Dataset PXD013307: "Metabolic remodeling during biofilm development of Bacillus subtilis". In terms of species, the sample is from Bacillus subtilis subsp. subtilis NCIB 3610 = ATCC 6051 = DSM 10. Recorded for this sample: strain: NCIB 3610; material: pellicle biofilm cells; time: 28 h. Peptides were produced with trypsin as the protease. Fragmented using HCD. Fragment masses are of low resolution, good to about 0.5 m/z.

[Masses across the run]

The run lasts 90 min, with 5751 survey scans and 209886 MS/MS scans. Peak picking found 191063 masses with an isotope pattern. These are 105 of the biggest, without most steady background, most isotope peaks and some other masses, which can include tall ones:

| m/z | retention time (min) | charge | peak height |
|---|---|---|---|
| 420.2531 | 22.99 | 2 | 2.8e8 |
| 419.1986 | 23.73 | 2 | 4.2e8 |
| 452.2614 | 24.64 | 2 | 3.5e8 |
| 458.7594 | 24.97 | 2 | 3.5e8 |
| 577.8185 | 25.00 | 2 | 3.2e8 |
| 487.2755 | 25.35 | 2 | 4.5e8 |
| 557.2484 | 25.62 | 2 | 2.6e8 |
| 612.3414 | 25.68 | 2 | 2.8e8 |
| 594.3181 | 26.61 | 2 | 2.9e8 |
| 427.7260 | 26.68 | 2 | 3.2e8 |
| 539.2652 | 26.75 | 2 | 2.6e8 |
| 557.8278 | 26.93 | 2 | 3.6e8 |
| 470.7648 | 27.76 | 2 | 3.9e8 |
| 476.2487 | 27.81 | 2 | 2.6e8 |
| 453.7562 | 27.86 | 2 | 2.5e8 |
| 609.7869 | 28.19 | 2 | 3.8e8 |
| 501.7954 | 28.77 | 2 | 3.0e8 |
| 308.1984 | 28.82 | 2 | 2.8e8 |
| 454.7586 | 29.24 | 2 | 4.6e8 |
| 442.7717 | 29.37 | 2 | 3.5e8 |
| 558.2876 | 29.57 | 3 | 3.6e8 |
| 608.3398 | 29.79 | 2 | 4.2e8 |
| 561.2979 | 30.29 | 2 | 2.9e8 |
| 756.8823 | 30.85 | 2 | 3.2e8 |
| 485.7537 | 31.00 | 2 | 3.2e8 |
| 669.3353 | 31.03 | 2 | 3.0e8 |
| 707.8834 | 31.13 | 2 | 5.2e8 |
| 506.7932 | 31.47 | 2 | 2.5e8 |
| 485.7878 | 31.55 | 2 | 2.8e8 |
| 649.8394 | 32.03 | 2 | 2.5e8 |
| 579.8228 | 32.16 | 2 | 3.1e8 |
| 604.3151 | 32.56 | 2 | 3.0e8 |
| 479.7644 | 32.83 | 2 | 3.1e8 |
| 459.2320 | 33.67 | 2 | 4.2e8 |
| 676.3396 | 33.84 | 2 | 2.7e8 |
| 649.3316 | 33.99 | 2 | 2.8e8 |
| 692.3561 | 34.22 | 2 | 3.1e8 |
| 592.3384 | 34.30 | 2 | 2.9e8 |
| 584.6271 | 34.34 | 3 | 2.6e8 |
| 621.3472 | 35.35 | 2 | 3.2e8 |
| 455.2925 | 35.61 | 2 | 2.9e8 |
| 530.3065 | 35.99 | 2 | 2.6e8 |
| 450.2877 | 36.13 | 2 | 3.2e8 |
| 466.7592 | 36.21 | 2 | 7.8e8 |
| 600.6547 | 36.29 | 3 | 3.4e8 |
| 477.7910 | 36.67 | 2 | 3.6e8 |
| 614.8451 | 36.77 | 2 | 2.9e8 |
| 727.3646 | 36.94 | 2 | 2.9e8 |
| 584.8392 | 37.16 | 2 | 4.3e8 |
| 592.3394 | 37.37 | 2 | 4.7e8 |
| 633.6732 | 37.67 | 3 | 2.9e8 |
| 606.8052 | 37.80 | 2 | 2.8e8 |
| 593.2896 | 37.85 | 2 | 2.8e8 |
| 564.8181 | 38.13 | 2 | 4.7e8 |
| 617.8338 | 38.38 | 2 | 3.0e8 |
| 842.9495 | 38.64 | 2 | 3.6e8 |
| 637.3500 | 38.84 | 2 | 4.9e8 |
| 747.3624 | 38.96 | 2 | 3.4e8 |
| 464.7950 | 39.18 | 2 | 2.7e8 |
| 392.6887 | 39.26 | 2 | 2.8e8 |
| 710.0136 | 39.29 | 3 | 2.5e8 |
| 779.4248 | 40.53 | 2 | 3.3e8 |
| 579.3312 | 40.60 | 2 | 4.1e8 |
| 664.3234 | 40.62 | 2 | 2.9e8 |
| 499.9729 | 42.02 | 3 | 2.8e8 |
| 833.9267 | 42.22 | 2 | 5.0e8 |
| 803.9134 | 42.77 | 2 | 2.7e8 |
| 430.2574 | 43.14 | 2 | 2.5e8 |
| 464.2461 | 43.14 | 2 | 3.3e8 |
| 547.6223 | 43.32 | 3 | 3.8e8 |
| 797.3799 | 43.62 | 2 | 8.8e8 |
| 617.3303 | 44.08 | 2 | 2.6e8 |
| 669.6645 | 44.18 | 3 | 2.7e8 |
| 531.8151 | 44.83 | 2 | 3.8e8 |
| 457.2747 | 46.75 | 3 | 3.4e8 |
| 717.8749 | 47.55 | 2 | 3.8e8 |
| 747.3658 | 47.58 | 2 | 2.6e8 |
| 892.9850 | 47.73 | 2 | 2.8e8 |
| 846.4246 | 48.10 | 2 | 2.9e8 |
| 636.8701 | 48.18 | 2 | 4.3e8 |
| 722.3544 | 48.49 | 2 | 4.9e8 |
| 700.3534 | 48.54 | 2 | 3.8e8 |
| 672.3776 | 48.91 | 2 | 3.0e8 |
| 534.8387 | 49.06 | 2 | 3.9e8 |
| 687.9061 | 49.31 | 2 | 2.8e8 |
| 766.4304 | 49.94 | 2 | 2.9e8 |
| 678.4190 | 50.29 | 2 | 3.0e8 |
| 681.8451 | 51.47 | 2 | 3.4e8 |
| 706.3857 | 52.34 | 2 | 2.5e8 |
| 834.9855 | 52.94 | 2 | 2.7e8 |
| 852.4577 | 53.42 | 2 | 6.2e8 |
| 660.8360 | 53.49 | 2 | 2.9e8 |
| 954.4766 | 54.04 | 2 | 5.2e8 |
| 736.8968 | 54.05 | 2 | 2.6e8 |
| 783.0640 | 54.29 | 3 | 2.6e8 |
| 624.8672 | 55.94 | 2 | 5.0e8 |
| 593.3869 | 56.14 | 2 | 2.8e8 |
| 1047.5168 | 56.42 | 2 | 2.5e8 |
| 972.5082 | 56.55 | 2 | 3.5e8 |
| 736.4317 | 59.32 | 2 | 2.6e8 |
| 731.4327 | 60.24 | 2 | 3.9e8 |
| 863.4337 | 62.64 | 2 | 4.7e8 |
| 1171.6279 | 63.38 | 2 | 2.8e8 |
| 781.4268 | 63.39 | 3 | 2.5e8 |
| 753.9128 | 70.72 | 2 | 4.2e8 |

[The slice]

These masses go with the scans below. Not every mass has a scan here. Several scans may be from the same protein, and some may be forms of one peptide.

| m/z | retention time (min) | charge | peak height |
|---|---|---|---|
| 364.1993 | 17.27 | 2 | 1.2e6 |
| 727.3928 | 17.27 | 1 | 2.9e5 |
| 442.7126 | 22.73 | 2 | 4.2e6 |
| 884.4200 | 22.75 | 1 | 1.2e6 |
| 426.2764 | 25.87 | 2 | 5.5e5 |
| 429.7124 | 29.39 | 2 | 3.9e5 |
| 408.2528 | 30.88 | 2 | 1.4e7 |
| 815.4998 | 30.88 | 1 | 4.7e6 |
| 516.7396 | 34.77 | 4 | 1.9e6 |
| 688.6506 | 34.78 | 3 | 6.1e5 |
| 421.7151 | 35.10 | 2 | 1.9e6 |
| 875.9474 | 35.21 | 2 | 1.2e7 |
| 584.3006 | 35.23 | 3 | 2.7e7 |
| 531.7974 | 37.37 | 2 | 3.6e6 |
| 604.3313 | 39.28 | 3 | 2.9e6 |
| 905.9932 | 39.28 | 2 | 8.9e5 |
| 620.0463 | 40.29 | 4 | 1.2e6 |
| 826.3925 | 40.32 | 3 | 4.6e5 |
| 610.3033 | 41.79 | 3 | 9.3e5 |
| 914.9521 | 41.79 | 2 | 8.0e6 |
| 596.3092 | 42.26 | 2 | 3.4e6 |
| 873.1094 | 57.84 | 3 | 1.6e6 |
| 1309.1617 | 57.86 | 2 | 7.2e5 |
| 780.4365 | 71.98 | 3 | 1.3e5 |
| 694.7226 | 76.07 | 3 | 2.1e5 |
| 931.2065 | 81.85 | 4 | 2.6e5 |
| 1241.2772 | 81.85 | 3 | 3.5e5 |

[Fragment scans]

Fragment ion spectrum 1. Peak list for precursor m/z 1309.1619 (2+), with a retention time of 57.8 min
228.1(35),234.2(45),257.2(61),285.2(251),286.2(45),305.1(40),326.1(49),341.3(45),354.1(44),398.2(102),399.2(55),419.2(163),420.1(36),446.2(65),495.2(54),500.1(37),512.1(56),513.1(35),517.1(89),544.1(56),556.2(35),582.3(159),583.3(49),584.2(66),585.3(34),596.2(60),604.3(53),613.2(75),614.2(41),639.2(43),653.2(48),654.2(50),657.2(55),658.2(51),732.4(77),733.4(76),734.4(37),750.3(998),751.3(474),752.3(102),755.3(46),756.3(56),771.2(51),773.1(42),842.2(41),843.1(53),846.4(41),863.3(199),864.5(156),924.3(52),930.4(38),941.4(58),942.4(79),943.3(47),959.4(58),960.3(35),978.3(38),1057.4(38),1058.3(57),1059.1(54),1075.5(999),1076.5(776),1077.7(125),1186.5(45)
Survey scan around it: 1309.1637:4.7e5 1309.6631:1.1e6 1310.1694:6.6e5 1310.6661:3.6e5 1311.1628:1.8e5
Peptide call: GNIINTC[Carbamidomethyl]SVGGLVAWPDIPAYNASK
Confidence in the match: very high
Next best: n/a
Interpreted peaks: 234.2: y2+ | 257.2: a3+ | 285.2: b3+ | 305.1: y3+ | 398.2: b4+ | 419.2: y4+ | 420.1: y4+ isotope | 495.2: b5-NH3+ | 512.1: b5+ | 582.3: y5+ | 583.3: y5+ isotope | 596.2: b6-NH3+ | 613.2: b6+ | 653.2: y6+ | 750.3: y7+ | 751.3: y7+ isotope | 755.3: b7-H2O+ | 756.3: b7-NH3+ | 846.4: y8-NH3+ | 863.3: y8+ | 941.4: b9-H2O+ | 942.4: b9-NH3+ | 943.3: b9-NH3+ isotope | 959.4: b9+ | 960.3: b9+ isotope | 978.3: y9+ | 1075.5: y10+ | 1076.5: y10+ isotope | 1186.5: b12+

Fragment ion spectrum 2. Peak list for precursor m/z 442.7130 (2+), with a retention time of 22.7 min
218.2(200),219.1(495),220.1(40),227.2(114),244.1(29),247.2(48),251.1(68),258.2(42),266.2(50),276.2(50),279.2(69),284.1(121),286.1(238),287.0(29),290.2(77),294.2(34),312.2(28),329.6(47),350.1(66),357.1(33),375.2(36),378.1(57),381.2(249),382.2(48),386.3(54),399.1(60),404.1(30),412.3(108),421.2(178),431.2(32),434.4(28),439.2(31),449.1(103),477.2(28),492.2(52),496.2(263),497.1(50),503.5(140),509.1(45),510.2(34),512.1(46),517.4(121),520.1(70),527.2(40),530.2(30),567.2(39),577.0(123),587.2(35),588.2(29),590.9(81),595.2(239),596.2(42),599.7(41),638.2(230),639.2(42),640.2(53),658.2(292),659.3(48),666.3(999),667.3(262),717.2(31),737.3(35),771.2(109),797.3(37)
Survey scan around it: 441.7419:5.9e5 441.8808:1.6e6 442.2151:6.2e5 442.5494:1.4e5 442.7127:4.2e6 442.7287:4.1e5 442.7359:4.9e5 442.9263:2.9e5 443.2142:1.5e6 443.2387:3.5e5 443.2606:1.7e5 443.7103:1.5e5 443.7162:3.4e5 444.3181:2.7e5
Peptide call: SMAVDYAK
Confidence in the match: very high
Next best: n/a
Interpreted peaks: 218.2: y2+ | 219.1: b2+ | 290.2: b3+ | 381.2: y3+ | 382.2: y3+ isotope | 496.2: y4+ | 497.1: y4+ isotope | 595.2: y5+ | 596.2: y5+ isotope | 666.3: y6+ | 797.3: y7+

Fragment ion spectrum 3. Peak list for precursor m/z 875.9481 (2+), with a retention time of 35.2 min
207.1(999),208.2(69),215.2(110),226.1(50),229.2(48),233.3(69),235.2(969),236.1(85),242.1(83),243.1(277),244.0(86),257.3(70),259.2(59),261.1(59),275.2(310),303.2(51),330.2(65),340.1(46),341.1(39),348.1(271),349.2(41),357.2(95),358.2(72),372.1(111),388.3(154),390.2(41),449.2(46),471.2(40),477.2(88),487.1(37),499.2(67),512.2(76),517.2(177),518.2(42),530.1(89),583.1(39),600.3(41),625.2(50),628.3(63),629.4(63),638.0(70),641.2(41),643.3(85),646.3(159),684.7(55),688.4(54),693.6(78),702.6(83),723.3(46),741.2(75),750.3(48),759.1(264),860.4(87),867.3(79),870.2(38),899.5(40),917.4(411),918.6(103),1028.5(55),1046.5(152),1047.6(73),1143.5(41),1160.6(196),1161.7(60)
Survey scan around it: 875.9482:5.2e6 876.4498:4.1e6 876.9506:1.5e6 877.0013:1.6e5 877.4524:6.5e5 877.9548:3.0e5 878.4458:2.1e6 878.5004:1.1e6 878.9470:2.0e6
Peptide call: SFLENNEGTLEEIKK
Confidence in the match: very high
Next best: n/a
Interpreted peaks: 207.1: a2+ | 235.2: b2+ | 275.2: y2+ | 330.2: b3-H2O+ | 348.1: b3+ | 388.3: y3+ | 449.2: a4+ | 477.2: b4+ | 499.2: y4-H2O+ | 517.2: y4+ | 518.2: y4+ isotope | 628.3: y5-H2O+ | 638.0: y11++ | 646.3: y5+ | 702.6: y12++ | 759.1: y13++ | 860.4: y7+ | 899.5: y8-H2O+ | 917.4: y8+ | 918.6: y8+ isotope | 1028.5: y9-H2O+ | 1046.5: y9+ | 1047.6: y9+ isotope | 1143.5: y10-NH3+ | 1160.6: y10+ | 1161.7: y10+ isotope

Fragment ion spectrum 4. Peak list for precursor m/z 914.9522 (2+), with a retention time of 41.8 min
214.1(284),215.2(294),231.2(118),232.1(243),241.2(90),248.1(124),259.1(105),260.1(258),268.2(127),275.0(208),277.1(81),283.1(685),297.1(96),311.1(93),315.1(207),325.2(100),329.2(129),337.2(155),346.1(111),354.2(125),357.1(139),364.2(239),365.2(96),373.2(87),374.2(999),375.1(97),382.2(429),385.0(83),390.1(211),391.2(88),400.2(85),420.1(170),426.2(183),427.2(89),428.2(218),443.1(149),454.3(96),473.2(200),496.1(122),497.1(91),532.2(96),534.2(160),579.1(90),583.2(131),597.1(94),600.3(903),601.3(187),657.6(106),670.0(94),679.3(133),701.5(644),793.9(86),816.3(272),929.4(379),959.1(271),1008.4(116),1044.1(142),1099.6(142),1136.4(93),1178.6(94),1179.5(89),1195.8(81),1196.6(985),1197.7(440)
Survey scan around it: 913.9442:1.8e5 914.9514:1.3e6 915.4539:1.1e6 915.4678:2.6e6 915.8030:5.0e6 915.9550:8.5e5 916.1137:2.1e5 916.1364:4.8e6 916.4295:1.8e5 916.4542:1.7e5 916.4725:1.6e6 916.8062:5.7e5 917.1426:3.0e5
Peptide call: VNC[Carbamidomethyl]VC[Carbamidomethyl]PGIIDTPLNEK
Confidence in the match: very high
Next best: n/a
Interpreted peaks: 214.1: b2+ | 259.1: y2-NH3+ | 346.1: a3+ | 357.1: b3-NH3+ | 373.2: y3-NH3+ | 374.2: b3+ | 375.1: b3+ isotope | 390.1: y3+ | 473.2: b4+ | 600.3: y5+ | 601.3: y5+ isotope | 701.5: y6+ | 816.3: y7+ | 929.4: y8+ | 1099.6: y10+ | 1178.6: y11-H2O+ | 1196.6: y11+ | 1197.7: y11+ isotope

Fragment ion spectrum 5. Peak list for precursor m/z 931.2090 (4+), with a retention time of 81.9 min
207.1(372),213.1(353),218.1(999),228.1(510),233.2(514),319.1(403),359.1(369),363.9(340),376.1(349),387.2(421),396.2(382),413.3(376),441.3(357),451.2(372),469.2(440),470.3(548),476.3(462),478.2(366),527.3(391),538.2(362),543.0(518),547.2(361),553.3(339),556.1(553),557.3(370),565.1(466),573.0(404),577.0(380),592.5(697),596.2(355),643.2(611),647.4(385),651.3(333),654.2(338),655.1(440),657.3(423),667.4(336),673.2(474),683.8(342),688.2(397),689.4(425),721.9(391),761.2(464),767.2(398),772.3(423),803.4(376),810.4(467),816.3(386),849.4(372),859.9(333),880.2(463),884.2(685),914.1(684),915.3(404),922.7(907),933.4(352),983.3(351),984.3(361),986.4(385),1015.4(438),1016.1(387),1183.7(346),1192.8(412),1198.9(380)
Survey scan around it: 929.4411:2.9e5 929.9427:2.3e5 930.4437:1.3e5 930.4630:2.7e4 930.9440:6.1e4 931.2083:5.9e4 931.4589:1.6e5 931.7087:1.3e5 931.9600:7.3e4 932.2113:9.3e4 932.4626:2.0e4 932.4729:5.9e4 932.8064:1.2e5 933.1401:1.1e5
Peptide call: LGKPEEIANVMLFLASDLSSYMTGSAITADGGYTAQ
Confidence in the match: high
Next best: n/a
Interpreted peaks: 218.1: y2+ | 319.1: y3+ | 396.2: b4+ | 596.2: y6+ | 654.2: b6+ | 1015.4: b19++

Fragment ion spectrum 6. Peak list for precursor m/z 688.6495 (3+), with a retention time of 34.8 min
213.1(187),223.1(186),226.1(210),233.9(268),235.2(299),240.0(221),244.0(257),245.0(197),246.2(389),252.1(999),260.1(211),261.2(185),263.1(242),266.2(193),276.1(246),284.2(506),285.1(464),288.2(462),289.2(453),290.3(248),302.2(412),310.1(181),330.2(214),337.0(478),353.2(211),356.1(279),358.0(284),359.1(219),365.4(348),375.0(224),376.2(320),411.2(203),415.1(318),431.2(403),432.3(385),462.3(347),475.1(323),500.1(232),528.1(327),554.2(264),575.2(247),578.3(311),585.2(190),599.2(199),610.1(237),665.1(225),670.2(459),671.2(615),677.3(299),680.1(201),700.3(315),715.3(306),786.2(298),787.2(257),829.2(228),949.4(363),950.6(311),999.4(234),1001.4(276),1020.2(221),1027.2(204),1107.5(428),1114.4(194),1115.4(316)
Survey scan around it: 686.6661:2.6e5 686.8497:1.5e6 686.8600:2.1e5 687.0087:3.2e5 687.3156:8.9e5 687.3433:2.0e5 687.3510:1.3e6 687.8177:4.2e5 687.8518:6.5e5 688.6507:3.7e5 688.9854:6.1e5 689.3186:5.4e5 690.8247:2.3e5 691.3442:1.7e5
Peptide call: GHGLYGDEQSAYAHFFHK
Confidence in the match: very high
Next best: n/a
Interpreted peaks: 252.1: b3+ | 284.2: y2+ | 415.1: b8++ | 431.2: y3+ | 528.1: b5+ | 554.2: y9++ | 578.3: y4+ | 585.2: b6+ | 700.3: b7+ | 715.3: y5+ | 786.2: y6+ | 829.2: b8+ | 949.4: y7+ | 1107.5: y9+ | 1115.4: b11+

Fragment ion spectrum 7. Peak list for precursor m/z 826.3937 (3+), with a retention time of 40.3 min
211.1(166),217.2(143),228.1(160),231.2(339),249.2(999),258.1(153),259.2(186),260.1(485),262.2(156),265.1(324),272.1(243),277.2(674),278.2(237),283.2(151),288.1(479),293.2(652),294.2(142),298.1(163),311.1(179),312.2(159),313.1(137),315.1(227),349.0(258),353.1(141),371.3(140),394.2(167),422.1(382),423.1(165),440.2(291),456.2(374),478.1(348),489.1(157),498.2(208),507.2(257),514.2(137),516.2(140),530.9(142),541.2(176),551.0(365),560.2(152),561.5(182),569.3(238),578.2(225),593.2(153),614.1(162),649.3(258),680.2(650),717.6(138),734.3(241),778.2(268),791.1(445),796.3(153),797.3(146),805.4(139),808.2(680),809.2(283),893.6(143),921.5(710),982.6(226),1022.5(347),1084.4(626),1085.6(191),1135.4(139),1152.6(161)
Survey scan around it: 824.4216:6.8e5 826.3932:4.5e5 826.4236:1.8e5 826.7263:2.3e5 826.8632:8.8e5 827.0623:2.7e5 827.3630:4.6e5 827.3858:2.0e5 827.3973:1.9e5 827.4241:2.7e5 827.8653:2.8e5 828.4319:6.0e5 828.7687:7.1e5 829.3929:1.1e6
Peptide call: TWVQSILTDESSGHDWHHVSR
Confidence in the match: low
Next best: n/a
Interpreted peaks: 260.1: a2+ | 262.2: y2+ | 288.1: b2+ | 498.2: y4+ | 551.0: y14+++ | 717.6: y12++

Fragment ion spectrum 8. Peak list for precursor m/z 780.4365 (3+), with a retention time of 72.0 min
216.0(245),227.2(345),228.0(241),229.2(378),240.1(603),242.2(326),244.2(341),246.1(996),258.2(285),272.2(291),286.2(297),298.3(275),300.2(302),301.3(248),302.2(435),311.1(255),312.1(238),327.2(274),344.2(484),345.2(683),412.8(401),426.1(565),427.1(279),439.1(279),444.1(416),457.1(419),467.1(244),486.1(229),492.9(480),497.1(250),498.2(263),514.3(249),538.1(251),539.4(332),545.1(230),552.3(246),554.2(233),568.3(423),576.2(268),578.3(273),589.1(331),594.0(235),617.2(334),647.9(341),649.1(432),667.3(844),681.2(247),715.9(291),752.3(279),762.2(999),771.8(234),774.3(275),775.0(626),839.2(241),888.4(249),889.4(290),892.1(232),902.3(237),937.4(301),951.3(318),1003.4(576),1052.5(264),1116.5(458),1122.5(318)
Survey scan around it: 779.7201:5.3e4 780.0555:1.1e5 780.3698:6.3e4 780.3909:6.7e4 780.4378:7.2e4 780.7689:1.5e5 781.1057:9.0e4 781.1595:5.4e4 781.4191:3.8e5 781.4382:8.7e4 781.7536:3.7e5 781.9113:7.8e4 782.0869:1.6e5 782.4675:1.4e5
Peptide call: EKADLFIVETAALVHDLIDVK
Confidence in the match: moderate
Next best: n/a
Interpreted peaks: 246.1: y2+ | 258.2: b2+ | 444.1: b4+ | 647.9: y12++ | 762.2: y14++ | 892.1: y16++ | 1122.5: y10+

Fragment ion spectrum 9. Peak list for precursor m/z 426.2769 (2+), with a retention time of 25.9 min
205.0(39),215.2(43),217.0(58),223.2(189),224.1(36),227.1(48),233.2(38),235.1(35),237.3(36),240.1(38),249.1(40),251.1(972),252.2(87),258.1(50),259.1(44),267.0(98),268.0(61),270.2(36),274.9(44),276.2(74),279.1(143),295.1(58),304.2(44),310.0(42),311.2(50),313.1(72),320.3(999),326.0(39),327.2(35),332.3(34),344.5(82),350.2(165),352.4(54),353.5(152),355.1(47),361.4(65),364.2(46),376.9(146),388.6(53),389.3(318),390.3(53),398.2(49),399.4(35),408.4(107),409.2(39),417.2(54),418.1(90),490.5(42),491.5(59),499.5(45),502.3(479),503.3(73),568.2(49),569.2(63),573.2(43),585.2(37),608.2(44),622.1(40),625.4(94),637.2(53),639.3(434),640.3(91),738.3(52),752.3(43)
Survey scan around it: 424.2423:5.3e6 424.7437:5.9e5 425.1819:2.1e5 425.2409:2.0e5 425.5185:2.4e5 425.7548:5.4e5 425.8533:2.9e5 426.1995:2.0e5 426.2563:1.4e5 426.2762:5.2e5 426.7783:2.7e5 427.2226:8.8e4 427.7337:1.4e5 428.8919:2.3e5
Peptide call: VIHIITR
Confidence in the match: very high
Next best: n/a
Interpreted peaks: 276.2: y2+ | 320.3: y5++ | 332.3: b3-H2O+ | 350.2: b3+ | 376.9: y6++ | 389.3: y3+ | 390.3: y3+ isotope | 418.1: parent-NH3++ | 502.3: y4+ | 503.3: y4+ isotope | 639.3: y5+ | 640.3: y5+ isotope

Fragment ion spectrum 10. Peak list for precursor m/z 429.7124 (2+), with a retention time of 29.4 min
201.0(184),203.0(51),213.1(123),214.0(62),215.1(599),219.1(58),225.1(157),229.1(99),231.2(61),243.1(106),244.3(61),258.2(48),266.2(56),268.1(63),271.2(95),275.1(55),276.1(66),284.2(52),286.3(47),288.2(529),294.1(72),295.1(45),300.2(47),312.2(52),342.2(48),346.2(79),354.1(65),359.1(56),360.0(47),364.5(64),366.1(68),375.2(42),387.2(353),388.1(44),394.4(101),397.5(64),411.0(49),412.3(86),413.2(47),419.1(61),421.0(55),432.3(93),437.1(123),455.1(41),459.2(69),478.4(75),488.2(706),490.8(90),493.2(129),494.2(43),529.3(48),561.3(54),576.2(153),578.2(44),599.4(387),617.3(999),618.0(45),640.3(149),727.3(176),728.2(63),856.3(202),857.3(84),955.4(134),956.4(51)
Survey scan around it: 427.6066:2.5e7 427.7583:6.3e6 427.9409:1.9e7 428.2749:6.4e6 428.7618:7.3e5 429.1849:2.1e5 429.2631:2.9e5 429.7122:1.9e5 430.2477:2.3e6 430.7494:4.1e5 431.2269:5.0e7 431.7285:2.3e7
Peptide call: AFM[Oxidation]FAGAK
Confidence in the match: high
Next best: MSVQEHK (very low)
Interpreted peaks for the first candidate: 201.0: b2-H2O+ or y2-NH3+ | 219.1: b2+ | 258.2: y3-NH3+ | 275.1: y3+ | 346.2: y4+ | 366.1: b3+ | 394.4: y7++ | 493.2: y5+ | 494.2: y5+ isotope | 640.3: y6+

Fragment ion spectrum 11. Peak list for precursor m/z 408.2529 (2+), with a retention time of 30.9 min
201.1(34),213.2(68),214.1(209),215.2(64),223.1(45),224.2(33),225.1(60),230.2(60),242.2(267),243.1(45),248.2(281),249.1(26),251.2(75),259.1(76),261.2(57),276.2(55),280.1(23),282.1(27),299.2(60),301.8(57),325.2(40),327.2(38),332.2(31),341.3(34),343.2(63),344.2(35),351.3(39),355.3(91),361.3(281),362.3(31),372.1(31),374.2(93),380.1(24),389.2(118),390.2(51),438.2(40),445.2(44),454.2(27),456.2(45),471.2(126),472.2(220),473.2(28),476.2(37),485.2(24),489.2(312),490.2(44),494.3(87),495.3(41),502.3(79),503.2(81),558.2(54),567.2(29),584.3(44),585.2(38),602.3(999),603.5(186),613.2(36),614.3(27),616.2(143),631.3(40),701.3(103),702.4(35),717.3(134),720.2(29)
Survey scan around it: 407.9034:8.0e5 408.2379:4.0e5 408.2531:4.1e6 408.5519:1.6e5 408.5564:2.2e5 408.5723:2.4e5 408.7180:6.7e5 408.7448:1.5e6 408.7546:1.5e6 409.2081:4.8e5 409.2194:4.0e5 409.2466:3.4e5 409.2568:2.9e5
Peptide call: GGVLQLTK
Confidence in the match: very high
Next best: n/a
Interpreted peaks: 214.1: b3+ | 248.2: y2+ | 327.2: b4+ | 343.2: y3-H2O+ | 361.3: y3+ | 362.3: y3+ isotope | 438.2: b5-NH3+ | 471.2: y4-H2O+ | 472.2: y4-NH3+ | 473.2: y4-NH3+ isotope | 489.2: y4+ | 490.2: y4+ isotope | 602.3: y5+ | 603.5: y5+ isotope | 701.3: y6+ | 702.4: y6+ isotope

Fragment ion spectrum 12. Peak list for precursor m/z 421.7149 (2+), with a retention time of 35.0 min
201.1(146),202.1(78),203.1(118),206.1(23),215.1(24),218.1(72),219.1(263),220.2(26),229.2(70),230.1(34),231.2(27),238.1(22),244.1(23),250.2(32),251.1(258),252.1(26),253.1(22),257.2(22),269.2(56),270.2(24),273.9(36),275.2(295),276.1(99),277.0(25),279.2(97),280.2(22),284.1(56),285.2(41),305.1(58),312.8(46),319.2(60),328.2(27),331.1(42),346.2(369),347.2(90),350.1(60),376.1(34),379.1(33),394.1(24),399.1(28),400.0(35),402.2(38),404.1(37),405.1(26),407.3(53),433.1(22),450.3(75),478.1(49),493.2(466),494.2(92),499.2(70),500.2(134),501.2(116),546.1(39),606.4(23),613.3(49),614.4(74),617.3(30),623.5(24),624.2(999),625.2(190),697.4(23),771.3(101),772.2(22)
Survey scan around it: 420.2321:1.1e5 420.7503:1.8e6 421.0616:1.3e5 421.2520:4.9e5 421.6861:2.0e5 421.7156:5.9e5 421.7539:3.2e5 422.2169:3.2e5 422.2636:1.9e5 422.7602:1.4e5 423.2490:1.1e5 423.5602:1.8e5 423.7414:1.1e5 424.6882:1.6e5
Compared with scan 10, the neutral mass is about 16.00 Da lighter. Shared peaks include that scan's b2+, y3+, y4+ and y5+. Shifted by that mass: that scan's b3+ to 350.1, y6+ to 624.2.
Peptide call: AFMFAGAK
Confidence in the match: very high
Next best: n/a
Interpreted peaks: 201.1: y2-NH3+ or b2-H2O+ | 218.1: y2+ | 219.1: b2+ | 275.2: y3+ | 346.2: y4+ | 350.1: b3+ | 493.2: y5+ | 494.2: y5+ isotope | 624.2: y6+ | 771.3: y7+ | 772.2: y7+ isotope

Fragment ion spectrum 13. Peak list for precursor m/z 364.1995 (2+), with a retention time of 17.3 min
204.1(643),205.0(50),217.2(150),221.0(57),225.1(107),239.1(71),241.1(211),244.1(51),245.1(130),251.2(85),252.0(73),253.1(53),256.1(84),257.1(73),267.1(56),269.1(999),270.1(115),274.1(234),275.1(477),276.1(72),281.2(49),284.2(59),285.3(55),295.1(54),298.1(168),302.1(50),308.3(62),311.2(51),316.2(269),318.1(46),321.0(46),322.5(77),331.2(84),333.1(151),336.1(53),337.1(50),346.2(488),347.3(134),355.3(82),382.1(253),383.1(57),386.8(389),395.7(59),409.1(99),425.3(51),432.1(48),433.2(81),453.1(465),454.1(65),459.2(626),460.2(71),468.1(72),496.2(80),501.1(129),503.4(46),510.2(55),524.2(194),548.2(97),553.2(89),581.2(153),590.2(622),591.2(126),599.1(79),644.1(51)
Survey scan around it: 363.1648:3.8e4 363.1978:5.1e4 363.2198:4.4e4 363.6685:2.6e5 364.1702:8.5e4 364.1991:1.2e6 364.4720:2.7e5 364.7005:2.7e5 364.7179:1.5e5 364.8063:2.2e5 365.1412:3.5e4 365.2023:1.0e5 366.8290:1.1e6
Peptide call: HMLAAGK
Confidence in the match: very high
Next best: n/a
Interpreted peaks: 204.1: y2+ | 241.1: a2+ | 269.1: b2+ | 275.1: y3+ | 346.2: y4+ | 355.3: parent-H2O++ | 382.1: b3+ | 383.1: b3+ isotope | 453.1: b4+ | 454.1: b4+ isotope | 459.2: y5+ | 460.2: y5+ isotope | 496.2: a5+ | 524.2: b5+ | 553.2: a6+ | 581.2: b6+ | 590.2: y6+ | 591.2: y6+ isotope

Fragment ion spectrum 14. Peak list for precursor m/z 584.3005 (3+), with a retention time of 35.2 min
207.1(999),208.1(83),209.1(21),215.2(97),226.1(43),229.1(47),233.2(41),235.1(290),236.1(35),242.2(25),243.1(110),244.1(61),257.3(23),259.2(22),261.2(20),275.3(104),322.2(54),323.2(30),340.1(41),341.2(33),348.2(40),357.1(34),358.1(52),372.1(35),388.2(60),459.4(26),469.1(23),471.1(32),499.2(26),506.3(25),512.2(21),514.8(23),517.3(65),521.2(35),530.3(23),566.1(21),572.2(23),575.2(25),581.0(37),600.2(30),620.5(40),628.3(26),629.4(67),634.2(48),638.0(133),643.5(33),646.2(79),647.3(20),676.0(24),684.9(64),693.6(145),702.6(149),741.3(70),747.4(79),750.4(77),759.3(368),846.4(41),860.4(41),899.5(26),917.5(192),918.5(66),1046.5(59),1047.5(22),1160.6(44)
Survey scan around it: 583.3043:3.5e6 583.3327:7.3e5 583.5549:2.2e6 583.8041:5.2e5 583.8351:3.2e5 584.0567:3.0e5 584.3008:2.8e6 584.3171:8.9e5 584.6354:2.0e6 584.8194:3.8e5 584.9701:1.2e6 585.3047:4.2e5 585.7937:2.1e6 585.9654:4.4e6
The same neutral mass as scan 3, at another charge and at about the same time. The peaks in common include scan 3's y4+, y5+, y7+, y8+, y9+, y10+, y11++ and y12++.
Peptide call: SFLENNEGTLEEIKK
Confidence in the match: very high
Next best: n/a
Interpreted peaks: 207.1: a2+ | 235.1: b2+ | 259.2: y4++ | 275.3: y2+ | 348.2: b3+ | 388.2: y3+ | 517.3: y4+ | 628.3: y5-H2O+ | 638.0: y11++ | 646.2: y5+ | 647.3: y5+ isotope | 693.6: y12-H2O++ or y12-NH3++ | 702.6: y12++ | 759.3: y13++ or y6+ | 860.4: y7+ | 899.5: y8-H2O+ | 917.5: y8+ | 918.5: y8+ isotope | 1046.5: y9+ | 1047.5: y9+ isotope | 1160.6: y10+

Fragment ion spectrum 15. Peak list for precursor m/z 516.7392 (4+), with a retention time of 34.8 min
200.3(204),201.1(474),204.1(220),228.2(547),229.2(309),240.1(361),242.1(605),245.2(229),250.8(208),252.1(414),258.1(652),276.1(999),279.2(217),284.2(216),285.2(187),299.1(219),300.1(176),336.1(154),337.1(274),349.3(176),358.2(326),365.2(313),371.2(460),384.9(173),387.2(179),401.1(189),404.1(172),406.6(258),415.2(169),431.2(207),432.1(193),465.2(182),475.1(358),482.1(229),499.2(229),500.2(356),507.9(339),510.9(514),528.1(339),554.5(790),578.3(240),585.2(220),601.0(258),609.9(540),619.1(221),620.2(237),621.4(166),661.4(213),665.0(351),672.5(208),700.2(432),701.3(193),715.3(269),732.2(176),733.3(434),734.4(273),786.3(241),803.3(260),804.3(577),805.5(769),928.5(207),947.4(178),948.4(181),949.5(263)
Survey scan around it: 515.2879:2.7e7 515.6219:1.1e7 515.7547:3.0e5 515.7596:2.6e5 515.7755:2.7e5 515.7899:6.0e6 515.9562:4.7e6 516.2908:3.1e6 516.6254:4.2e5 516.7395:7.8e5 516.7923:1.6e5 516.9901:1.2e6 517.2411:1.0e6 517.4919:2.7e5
Same neutral mass as scan 6, in a different charge state and at about the same time. Recurring here: scan 6's b8++, y2+, y3+, y4+, y5+, y6+, y7+ and y9++.
Peptide call: GHGLYGDEQSAYAHFFHK
Confidence in the match: very high
Next best: n/a
Interpreted peaks: 252.1: b3+ | 284.2: y2+ | 358.2: y5++ | 365.2: b4+ | 415.2: b8++ | 431.2: y3+ | 510.9: y8++ | 528.1: b5+ | 554.5: y9++ | 578.3: y4+ | 585.2: b6+ | 700.2: b7+ | 701.3: b7+ isotope | 715.3: y5+ | 786.3: y6+ | 949.5: y7+

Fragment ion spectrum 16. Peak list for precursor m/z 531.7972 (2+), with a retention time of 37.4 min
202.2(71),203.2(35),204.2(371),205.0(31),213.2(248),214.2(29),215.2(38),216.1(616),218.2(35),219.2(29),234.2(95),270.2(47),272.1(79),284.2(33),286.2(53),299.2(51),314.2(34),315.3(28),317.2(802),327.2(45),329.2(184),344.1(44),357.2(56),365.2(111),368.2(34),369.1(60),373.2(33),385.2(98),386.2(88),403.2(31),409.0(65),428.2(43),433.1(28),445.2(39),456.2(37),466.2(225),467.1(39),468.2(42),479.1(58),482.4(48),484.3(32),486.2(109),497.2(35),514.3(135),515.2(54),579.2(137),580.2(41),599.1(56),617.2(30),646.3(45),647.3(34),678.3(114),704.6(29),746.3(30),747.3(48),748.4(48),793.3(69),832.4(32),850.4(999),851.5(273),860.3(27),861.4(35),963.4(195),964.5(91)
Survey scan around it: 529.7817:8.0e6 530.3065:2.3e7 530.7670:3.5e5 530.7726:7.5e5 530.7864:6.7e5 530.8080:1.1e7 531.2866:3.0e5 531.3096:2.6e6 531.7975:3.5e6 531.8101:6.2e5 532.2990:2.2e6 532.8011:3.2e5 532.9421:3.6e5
Peptide call: VLGDVITMSK
Confidence in the match: very high
Next best: n/a
Interpreted peaks: 213.2: b2+ | 216.1: y2-H2O+ | 234.2: y2+ | 270.2: b3+ | 357.2: a4+ | 365.2: y3+ | 385.2: b4+ | 466.2: y4+ | 467.1: y4+ isotope | 484.3: b5+ | 579.2: y5+ | 580.2: y5+ isotope | 678.3: y6+ | 793.3: y7+ | 832.4: y8-H2O+ | 850.4: y8+ | 851.5: y8+ isotope | 963.4: y9+ | 964.5: y9+ isotope

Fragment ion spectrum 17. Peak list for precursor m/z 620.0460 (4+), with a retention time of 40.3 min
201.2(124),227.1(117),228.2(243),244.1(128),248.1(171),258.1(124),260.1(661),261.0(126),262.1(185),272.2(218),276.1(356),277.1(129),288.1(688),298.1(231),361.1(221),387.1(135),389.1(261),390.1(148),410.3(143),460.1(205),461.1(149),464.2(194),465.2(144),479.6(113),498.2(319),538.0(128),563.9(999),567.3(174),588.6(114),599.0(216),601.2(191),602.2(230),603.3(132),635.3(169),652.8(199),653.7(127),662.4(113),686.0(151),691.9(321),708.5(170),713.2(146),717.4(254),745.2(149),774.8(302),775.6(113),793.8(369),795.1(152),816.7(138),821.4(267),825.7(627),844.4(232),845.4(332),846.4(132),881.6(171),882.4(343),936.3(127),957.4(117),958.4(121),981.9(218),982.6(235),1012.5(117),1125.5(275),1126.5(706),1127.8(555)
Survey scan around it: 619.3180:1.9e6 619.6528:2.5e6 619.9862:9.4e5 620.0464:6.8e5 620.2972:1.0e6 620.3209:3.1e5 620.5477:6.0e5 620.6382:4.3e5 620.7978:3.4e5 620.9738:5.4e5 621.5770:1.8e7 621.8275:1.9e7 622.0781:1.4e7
Peptide call: TWVQSILTDESSGHDWHHVSR
Confidence in the match: very high
Next best: n/a
Interpreted peaks: 244.1: y2-H2O+ | 260.1: a2+ | 262.1: y2+ | 288.1: b2+ | 361.1: y3+ | 387.1: b3+ | 498.2: y4+ | 588.6: y15+++ | 602.2: b5+ | 635.3: y5+ | 652.8: y11++ | 717.4: y12++ | 774.8: y13++ | 821.4: y6+ | 825.7: y14++ | 936.3: y7+

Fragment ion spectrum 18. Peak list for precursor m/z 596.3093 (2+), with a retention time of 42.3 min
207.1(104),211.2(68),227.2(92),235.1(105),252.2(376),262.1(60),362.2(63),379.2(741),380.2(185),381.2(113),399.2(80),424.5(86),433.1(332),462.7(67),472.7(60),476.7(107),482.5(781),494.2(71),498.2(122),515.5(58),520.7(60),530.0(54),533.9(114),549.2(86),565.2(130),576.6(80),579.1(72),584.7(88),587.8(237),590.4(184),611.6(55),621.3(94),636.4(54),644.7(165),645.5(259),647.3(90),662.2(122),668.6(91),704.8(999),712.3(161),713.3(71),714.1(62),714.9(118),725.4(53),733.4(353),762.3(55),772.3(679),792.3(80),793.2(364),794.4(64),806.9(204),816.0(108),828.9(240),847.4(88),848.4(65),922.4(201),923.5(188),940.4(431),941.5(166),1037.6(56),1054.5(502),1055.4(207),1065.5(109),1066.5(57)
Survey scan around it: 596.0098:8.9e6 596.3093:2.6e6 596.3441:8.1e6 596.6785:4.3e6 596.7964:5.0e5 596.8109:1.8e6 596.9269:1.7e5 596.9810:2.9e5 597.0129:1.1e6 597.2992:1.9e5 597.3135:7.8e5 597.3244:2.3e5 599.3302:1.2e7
Peptide call: HNFMLQFVR
Confidence in the match: very high
Next best: n/a
Interpreted peaks: 235.1: b2-NH3+ | 252.2: b2+ | 399.2: b3+ | 530.0: b4+ | 549.2: y4+ | 662.2: y5+ | 793.2: y6+ | 940.4: y7+ | 941.5: y7+ isotope | 1037.6: y8-NH3+ | 1054.5: y8+ | 1055.4: y8+ isotope

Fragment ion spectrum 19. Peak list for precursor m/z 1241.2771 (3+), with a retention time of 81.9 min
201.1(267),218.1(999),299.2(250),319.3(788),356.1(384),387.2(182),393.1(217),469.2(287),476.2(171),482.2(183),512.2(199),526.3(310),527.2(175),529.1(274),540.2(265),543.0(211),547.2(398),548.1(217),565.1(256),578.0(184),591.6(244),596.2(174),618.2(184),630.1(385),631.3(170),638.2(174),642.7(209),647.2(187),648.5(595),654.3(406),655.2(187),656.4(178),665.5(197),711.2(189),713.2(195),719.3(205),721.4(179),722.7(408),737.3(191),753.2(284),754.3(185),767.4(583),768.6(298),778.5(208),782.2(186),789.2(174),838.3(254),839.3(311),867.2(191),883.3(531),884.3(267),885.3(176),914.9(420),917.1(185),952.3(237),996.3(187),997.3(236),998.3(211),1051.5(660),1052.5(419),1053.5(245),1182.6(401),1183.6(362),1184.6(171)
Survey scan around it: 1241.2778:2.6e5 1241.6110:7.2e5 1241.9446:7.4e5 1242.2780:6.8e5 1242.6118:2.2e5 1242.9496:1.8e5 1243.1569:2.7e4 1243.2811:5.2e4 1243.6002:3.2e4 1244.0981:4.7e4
The same neutral mass as scan 5, at another charge and at about the same time. Shared peaks include that scan's b6+, y2+, y3+ and y6+.
Peptide call: LGKPEEIANVMLFLASDLSSYMTGSAITADGGYTAQ
Confidence in the match: very high
Next best: n/a
Interpreted peaks: 218.1: y2+ | 299.2: b3+ | 319.3: y3+ | 482.2: y4+ | 526.3: b10++ | 596.2: y6+ | 648.5: b12++ | 654.3: b6+ | 655.2: b6+ isotope | 711.2: y7+ | 767.4: b7+ | 778.5: b14++ | 782.2: y8+ | 838.3: b8+ | 883.3: y9+ | 884.3: y9+ isotope | 914.9: b17++ | 952.3: b9+ | 996.3: y10+ | 1051.5: b10+ | 1052.5: b10+ isotope | 1182.6: b11+ | 1183.6: b11+ isotope

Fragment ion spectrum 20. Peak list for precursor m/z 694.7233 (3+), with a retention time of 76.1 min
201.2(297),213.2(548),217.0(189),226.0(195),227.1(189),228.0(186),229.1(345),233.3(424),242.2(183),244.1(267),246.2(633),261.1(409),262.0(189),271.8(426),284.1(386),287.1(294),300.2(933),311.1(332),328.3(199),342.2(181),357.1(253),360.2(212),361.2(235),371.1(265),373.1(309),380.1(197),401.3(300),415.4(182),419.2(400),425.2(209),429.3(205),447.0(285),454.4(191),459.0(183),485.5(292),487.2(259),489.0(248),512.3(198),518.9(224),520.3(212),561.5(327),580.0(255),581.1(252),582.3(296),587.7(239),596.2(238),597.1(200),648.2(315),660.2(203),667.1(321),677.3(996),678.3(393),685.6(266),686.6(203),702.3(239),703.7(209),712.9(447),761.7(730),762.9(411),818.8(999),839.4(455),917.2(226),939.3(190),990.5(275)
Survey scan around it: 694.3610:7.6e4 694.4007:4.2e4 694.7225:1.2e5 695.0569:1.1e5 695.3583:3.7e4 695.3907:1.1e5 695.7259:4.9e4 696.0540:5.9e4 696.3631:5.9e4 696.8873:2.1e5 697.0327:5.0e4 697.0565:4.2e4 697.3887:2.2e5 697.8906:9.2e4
Peptide call: ADLFIVETAALVHDLIDVK
Confidence in the match: very high
Next best: n/a
Interpreted peaks: 246.2: y2+ | 300.2: b3+ | 361.2: y3+ | 429.3: b4-H2O+ | 648.2: y12++ | 702.3: y6+ | 761.7: y14++ | 818.8: y15++ | 839.4: y7+

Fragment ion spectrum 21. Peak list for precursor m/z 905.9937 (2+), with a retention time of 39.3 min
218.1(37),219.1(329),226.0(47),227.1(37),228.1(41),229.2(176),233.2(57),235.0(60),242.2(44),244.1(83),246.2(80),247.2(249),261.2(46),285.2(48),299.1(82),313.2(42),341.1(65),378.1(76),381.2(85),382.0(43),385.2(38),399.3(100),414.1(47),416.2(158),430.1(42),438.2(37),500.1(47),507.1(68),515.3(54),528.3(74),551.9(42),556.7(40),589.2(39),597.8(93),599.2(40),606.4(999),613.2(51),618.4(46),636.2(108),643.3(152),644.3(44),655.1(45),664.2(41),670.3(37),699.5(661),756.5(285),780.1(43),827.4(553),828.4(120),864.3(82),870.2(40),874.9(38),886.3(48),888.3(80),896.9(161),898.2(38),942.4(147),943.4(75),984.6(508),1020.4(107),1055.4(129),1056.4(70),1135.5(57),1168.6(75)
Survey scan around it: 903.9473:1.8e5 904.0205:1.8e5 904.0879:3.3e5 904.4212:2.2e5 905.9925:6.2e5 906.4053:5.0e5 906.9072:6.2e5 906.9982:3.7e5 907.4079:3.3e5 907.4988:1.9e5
Peptide call: AVQDADRLDAIGAVGIAR
Confidence in the match: very high
Next best: n/a
Interpreted peaks: 228.1: y2-H2O+ | 246.2: y2+ | 299.1: b3+ | 341.1: y3-H2O+ | 414.1: b4+ | 416.2: y4+ | 515.3: y5+ | 606.4: y12++ | 643.3: y7+ | 644.3: y7+ isotope | 699.5: y14++ | 756.5: y8+ | 827.4: y9+ | 828.4: y9+ isotope | 896.9: parent-H2O++ | 942.4: y10+ | 943.4: y10+ isotope | 1055.4: b10+ | 1056.4: b10+ isotope | 1168.6: b11+

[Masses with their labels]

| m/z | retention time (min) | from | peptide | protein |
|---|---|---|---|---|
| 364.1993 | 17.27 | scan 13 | HMLAAGK | bacC |
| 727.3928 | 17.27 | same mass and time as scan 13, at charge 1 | HMLAAGK | bacC |
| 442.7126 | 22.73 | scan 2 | SMAVDYAK | bacC |
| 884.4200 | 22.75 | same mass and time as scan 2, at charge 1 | SMAVDYAK | bacC |
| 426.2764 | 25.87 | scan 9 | VIHIITR | ypgQ |
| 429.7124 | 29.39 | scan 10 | AFM[Oxidation]FAGAK | ypgQ |
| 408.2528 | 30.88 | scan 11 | GGVLQLTK | bacC |
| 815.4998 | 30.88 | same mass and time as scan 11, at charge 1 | GGVLQLTK | bacC |
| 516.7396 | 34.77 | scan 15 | GHGLYGDEQSAYAHFFHK | ypgQ |
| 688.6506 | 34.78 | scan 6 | GHGLYGDEQSAYAHFFHK | ypgQ |
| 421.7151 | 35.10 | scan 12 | AFMFAGAK | ypgQ |
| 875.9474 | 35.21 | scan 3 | SFLENNEGTLEEIKK | bacC |
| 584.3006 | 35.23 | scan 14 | SFLENNEGTLEEIKK | bacC |
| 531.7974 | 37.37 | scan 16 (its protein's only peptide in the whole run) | VLGDVITMSK | rsbS (rests on one peptide) |
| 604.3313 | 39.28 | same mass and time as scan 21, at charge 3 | AVQDADRLDAIGAVGIAR | ypgQ |
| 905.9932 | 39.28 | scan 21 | AVQDADRLDAIGAVGIAR | ypgQ |
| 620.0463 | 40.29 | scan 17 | TWVQSILTDESSGHDWHHVSR | ypgQ |
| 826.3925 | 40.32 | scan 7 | TWVQSILTDESSGHDWHHVSR (only a guess) | ypgQ, if the peptide is right |
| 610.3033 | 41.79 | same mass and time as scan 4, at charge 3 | VNC[Carbamidomethyl]VC[Carbamidomethyl]PGIIDTPLNEK | bacC |
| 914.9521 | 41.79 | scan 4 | VNC[Carbamidomethyl]VC[Carbamidomethyl]PGIIDTPLNEK | bacC |
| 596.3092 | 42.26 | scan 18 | HNFMLQFVR | ypgQ |
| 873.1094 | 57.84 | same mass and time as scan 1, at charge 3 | GNIINTC[Carbamidomethyl]SVGGLVAWPDIPAYNASK | bacC |
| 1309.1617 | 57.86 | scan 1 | GNIINTC[Carbamidomethyl]SVGGLVAWPDIPAYNASK | bacC |
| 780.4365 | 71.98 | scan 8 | EKADLFIVETAALVHDLIDVK (uncertain) | ypgQ, if the peptide is right |
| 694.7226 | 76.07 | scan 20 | ADLFIVETAALVHDLIDVK | ypgQ |
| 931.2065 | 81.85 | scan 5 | LGKPEEIANVMLFLASDLSSYMTGSAITADGGYTAQ | bacC |
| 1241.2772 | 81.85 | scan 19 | LGKPEEIANVMLFLASDLSSYMTGSAITADGGYTAQ | bacC |

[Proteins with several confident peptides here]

- Scans 1, 2, 3, 4, 5, 11, 13, 14 and 19: 7 peptides of Dihydroanticapsin 7-dehydrogenase (bacC, P39640). These scans cover residues 125-172, 177-207 and 218-253 of its 253 residues.
- Scans 6, 9, 10, 12, 15, 17, 18, 20 and 21: 7 peptides of Uncharacterized protein YpgQ (ypgQ, P54168). These scans cover residues 12-32, 46-64, 93-99, 119-162 and 183-191 of its 205 residues. Scans 7 and 8 may belong here too.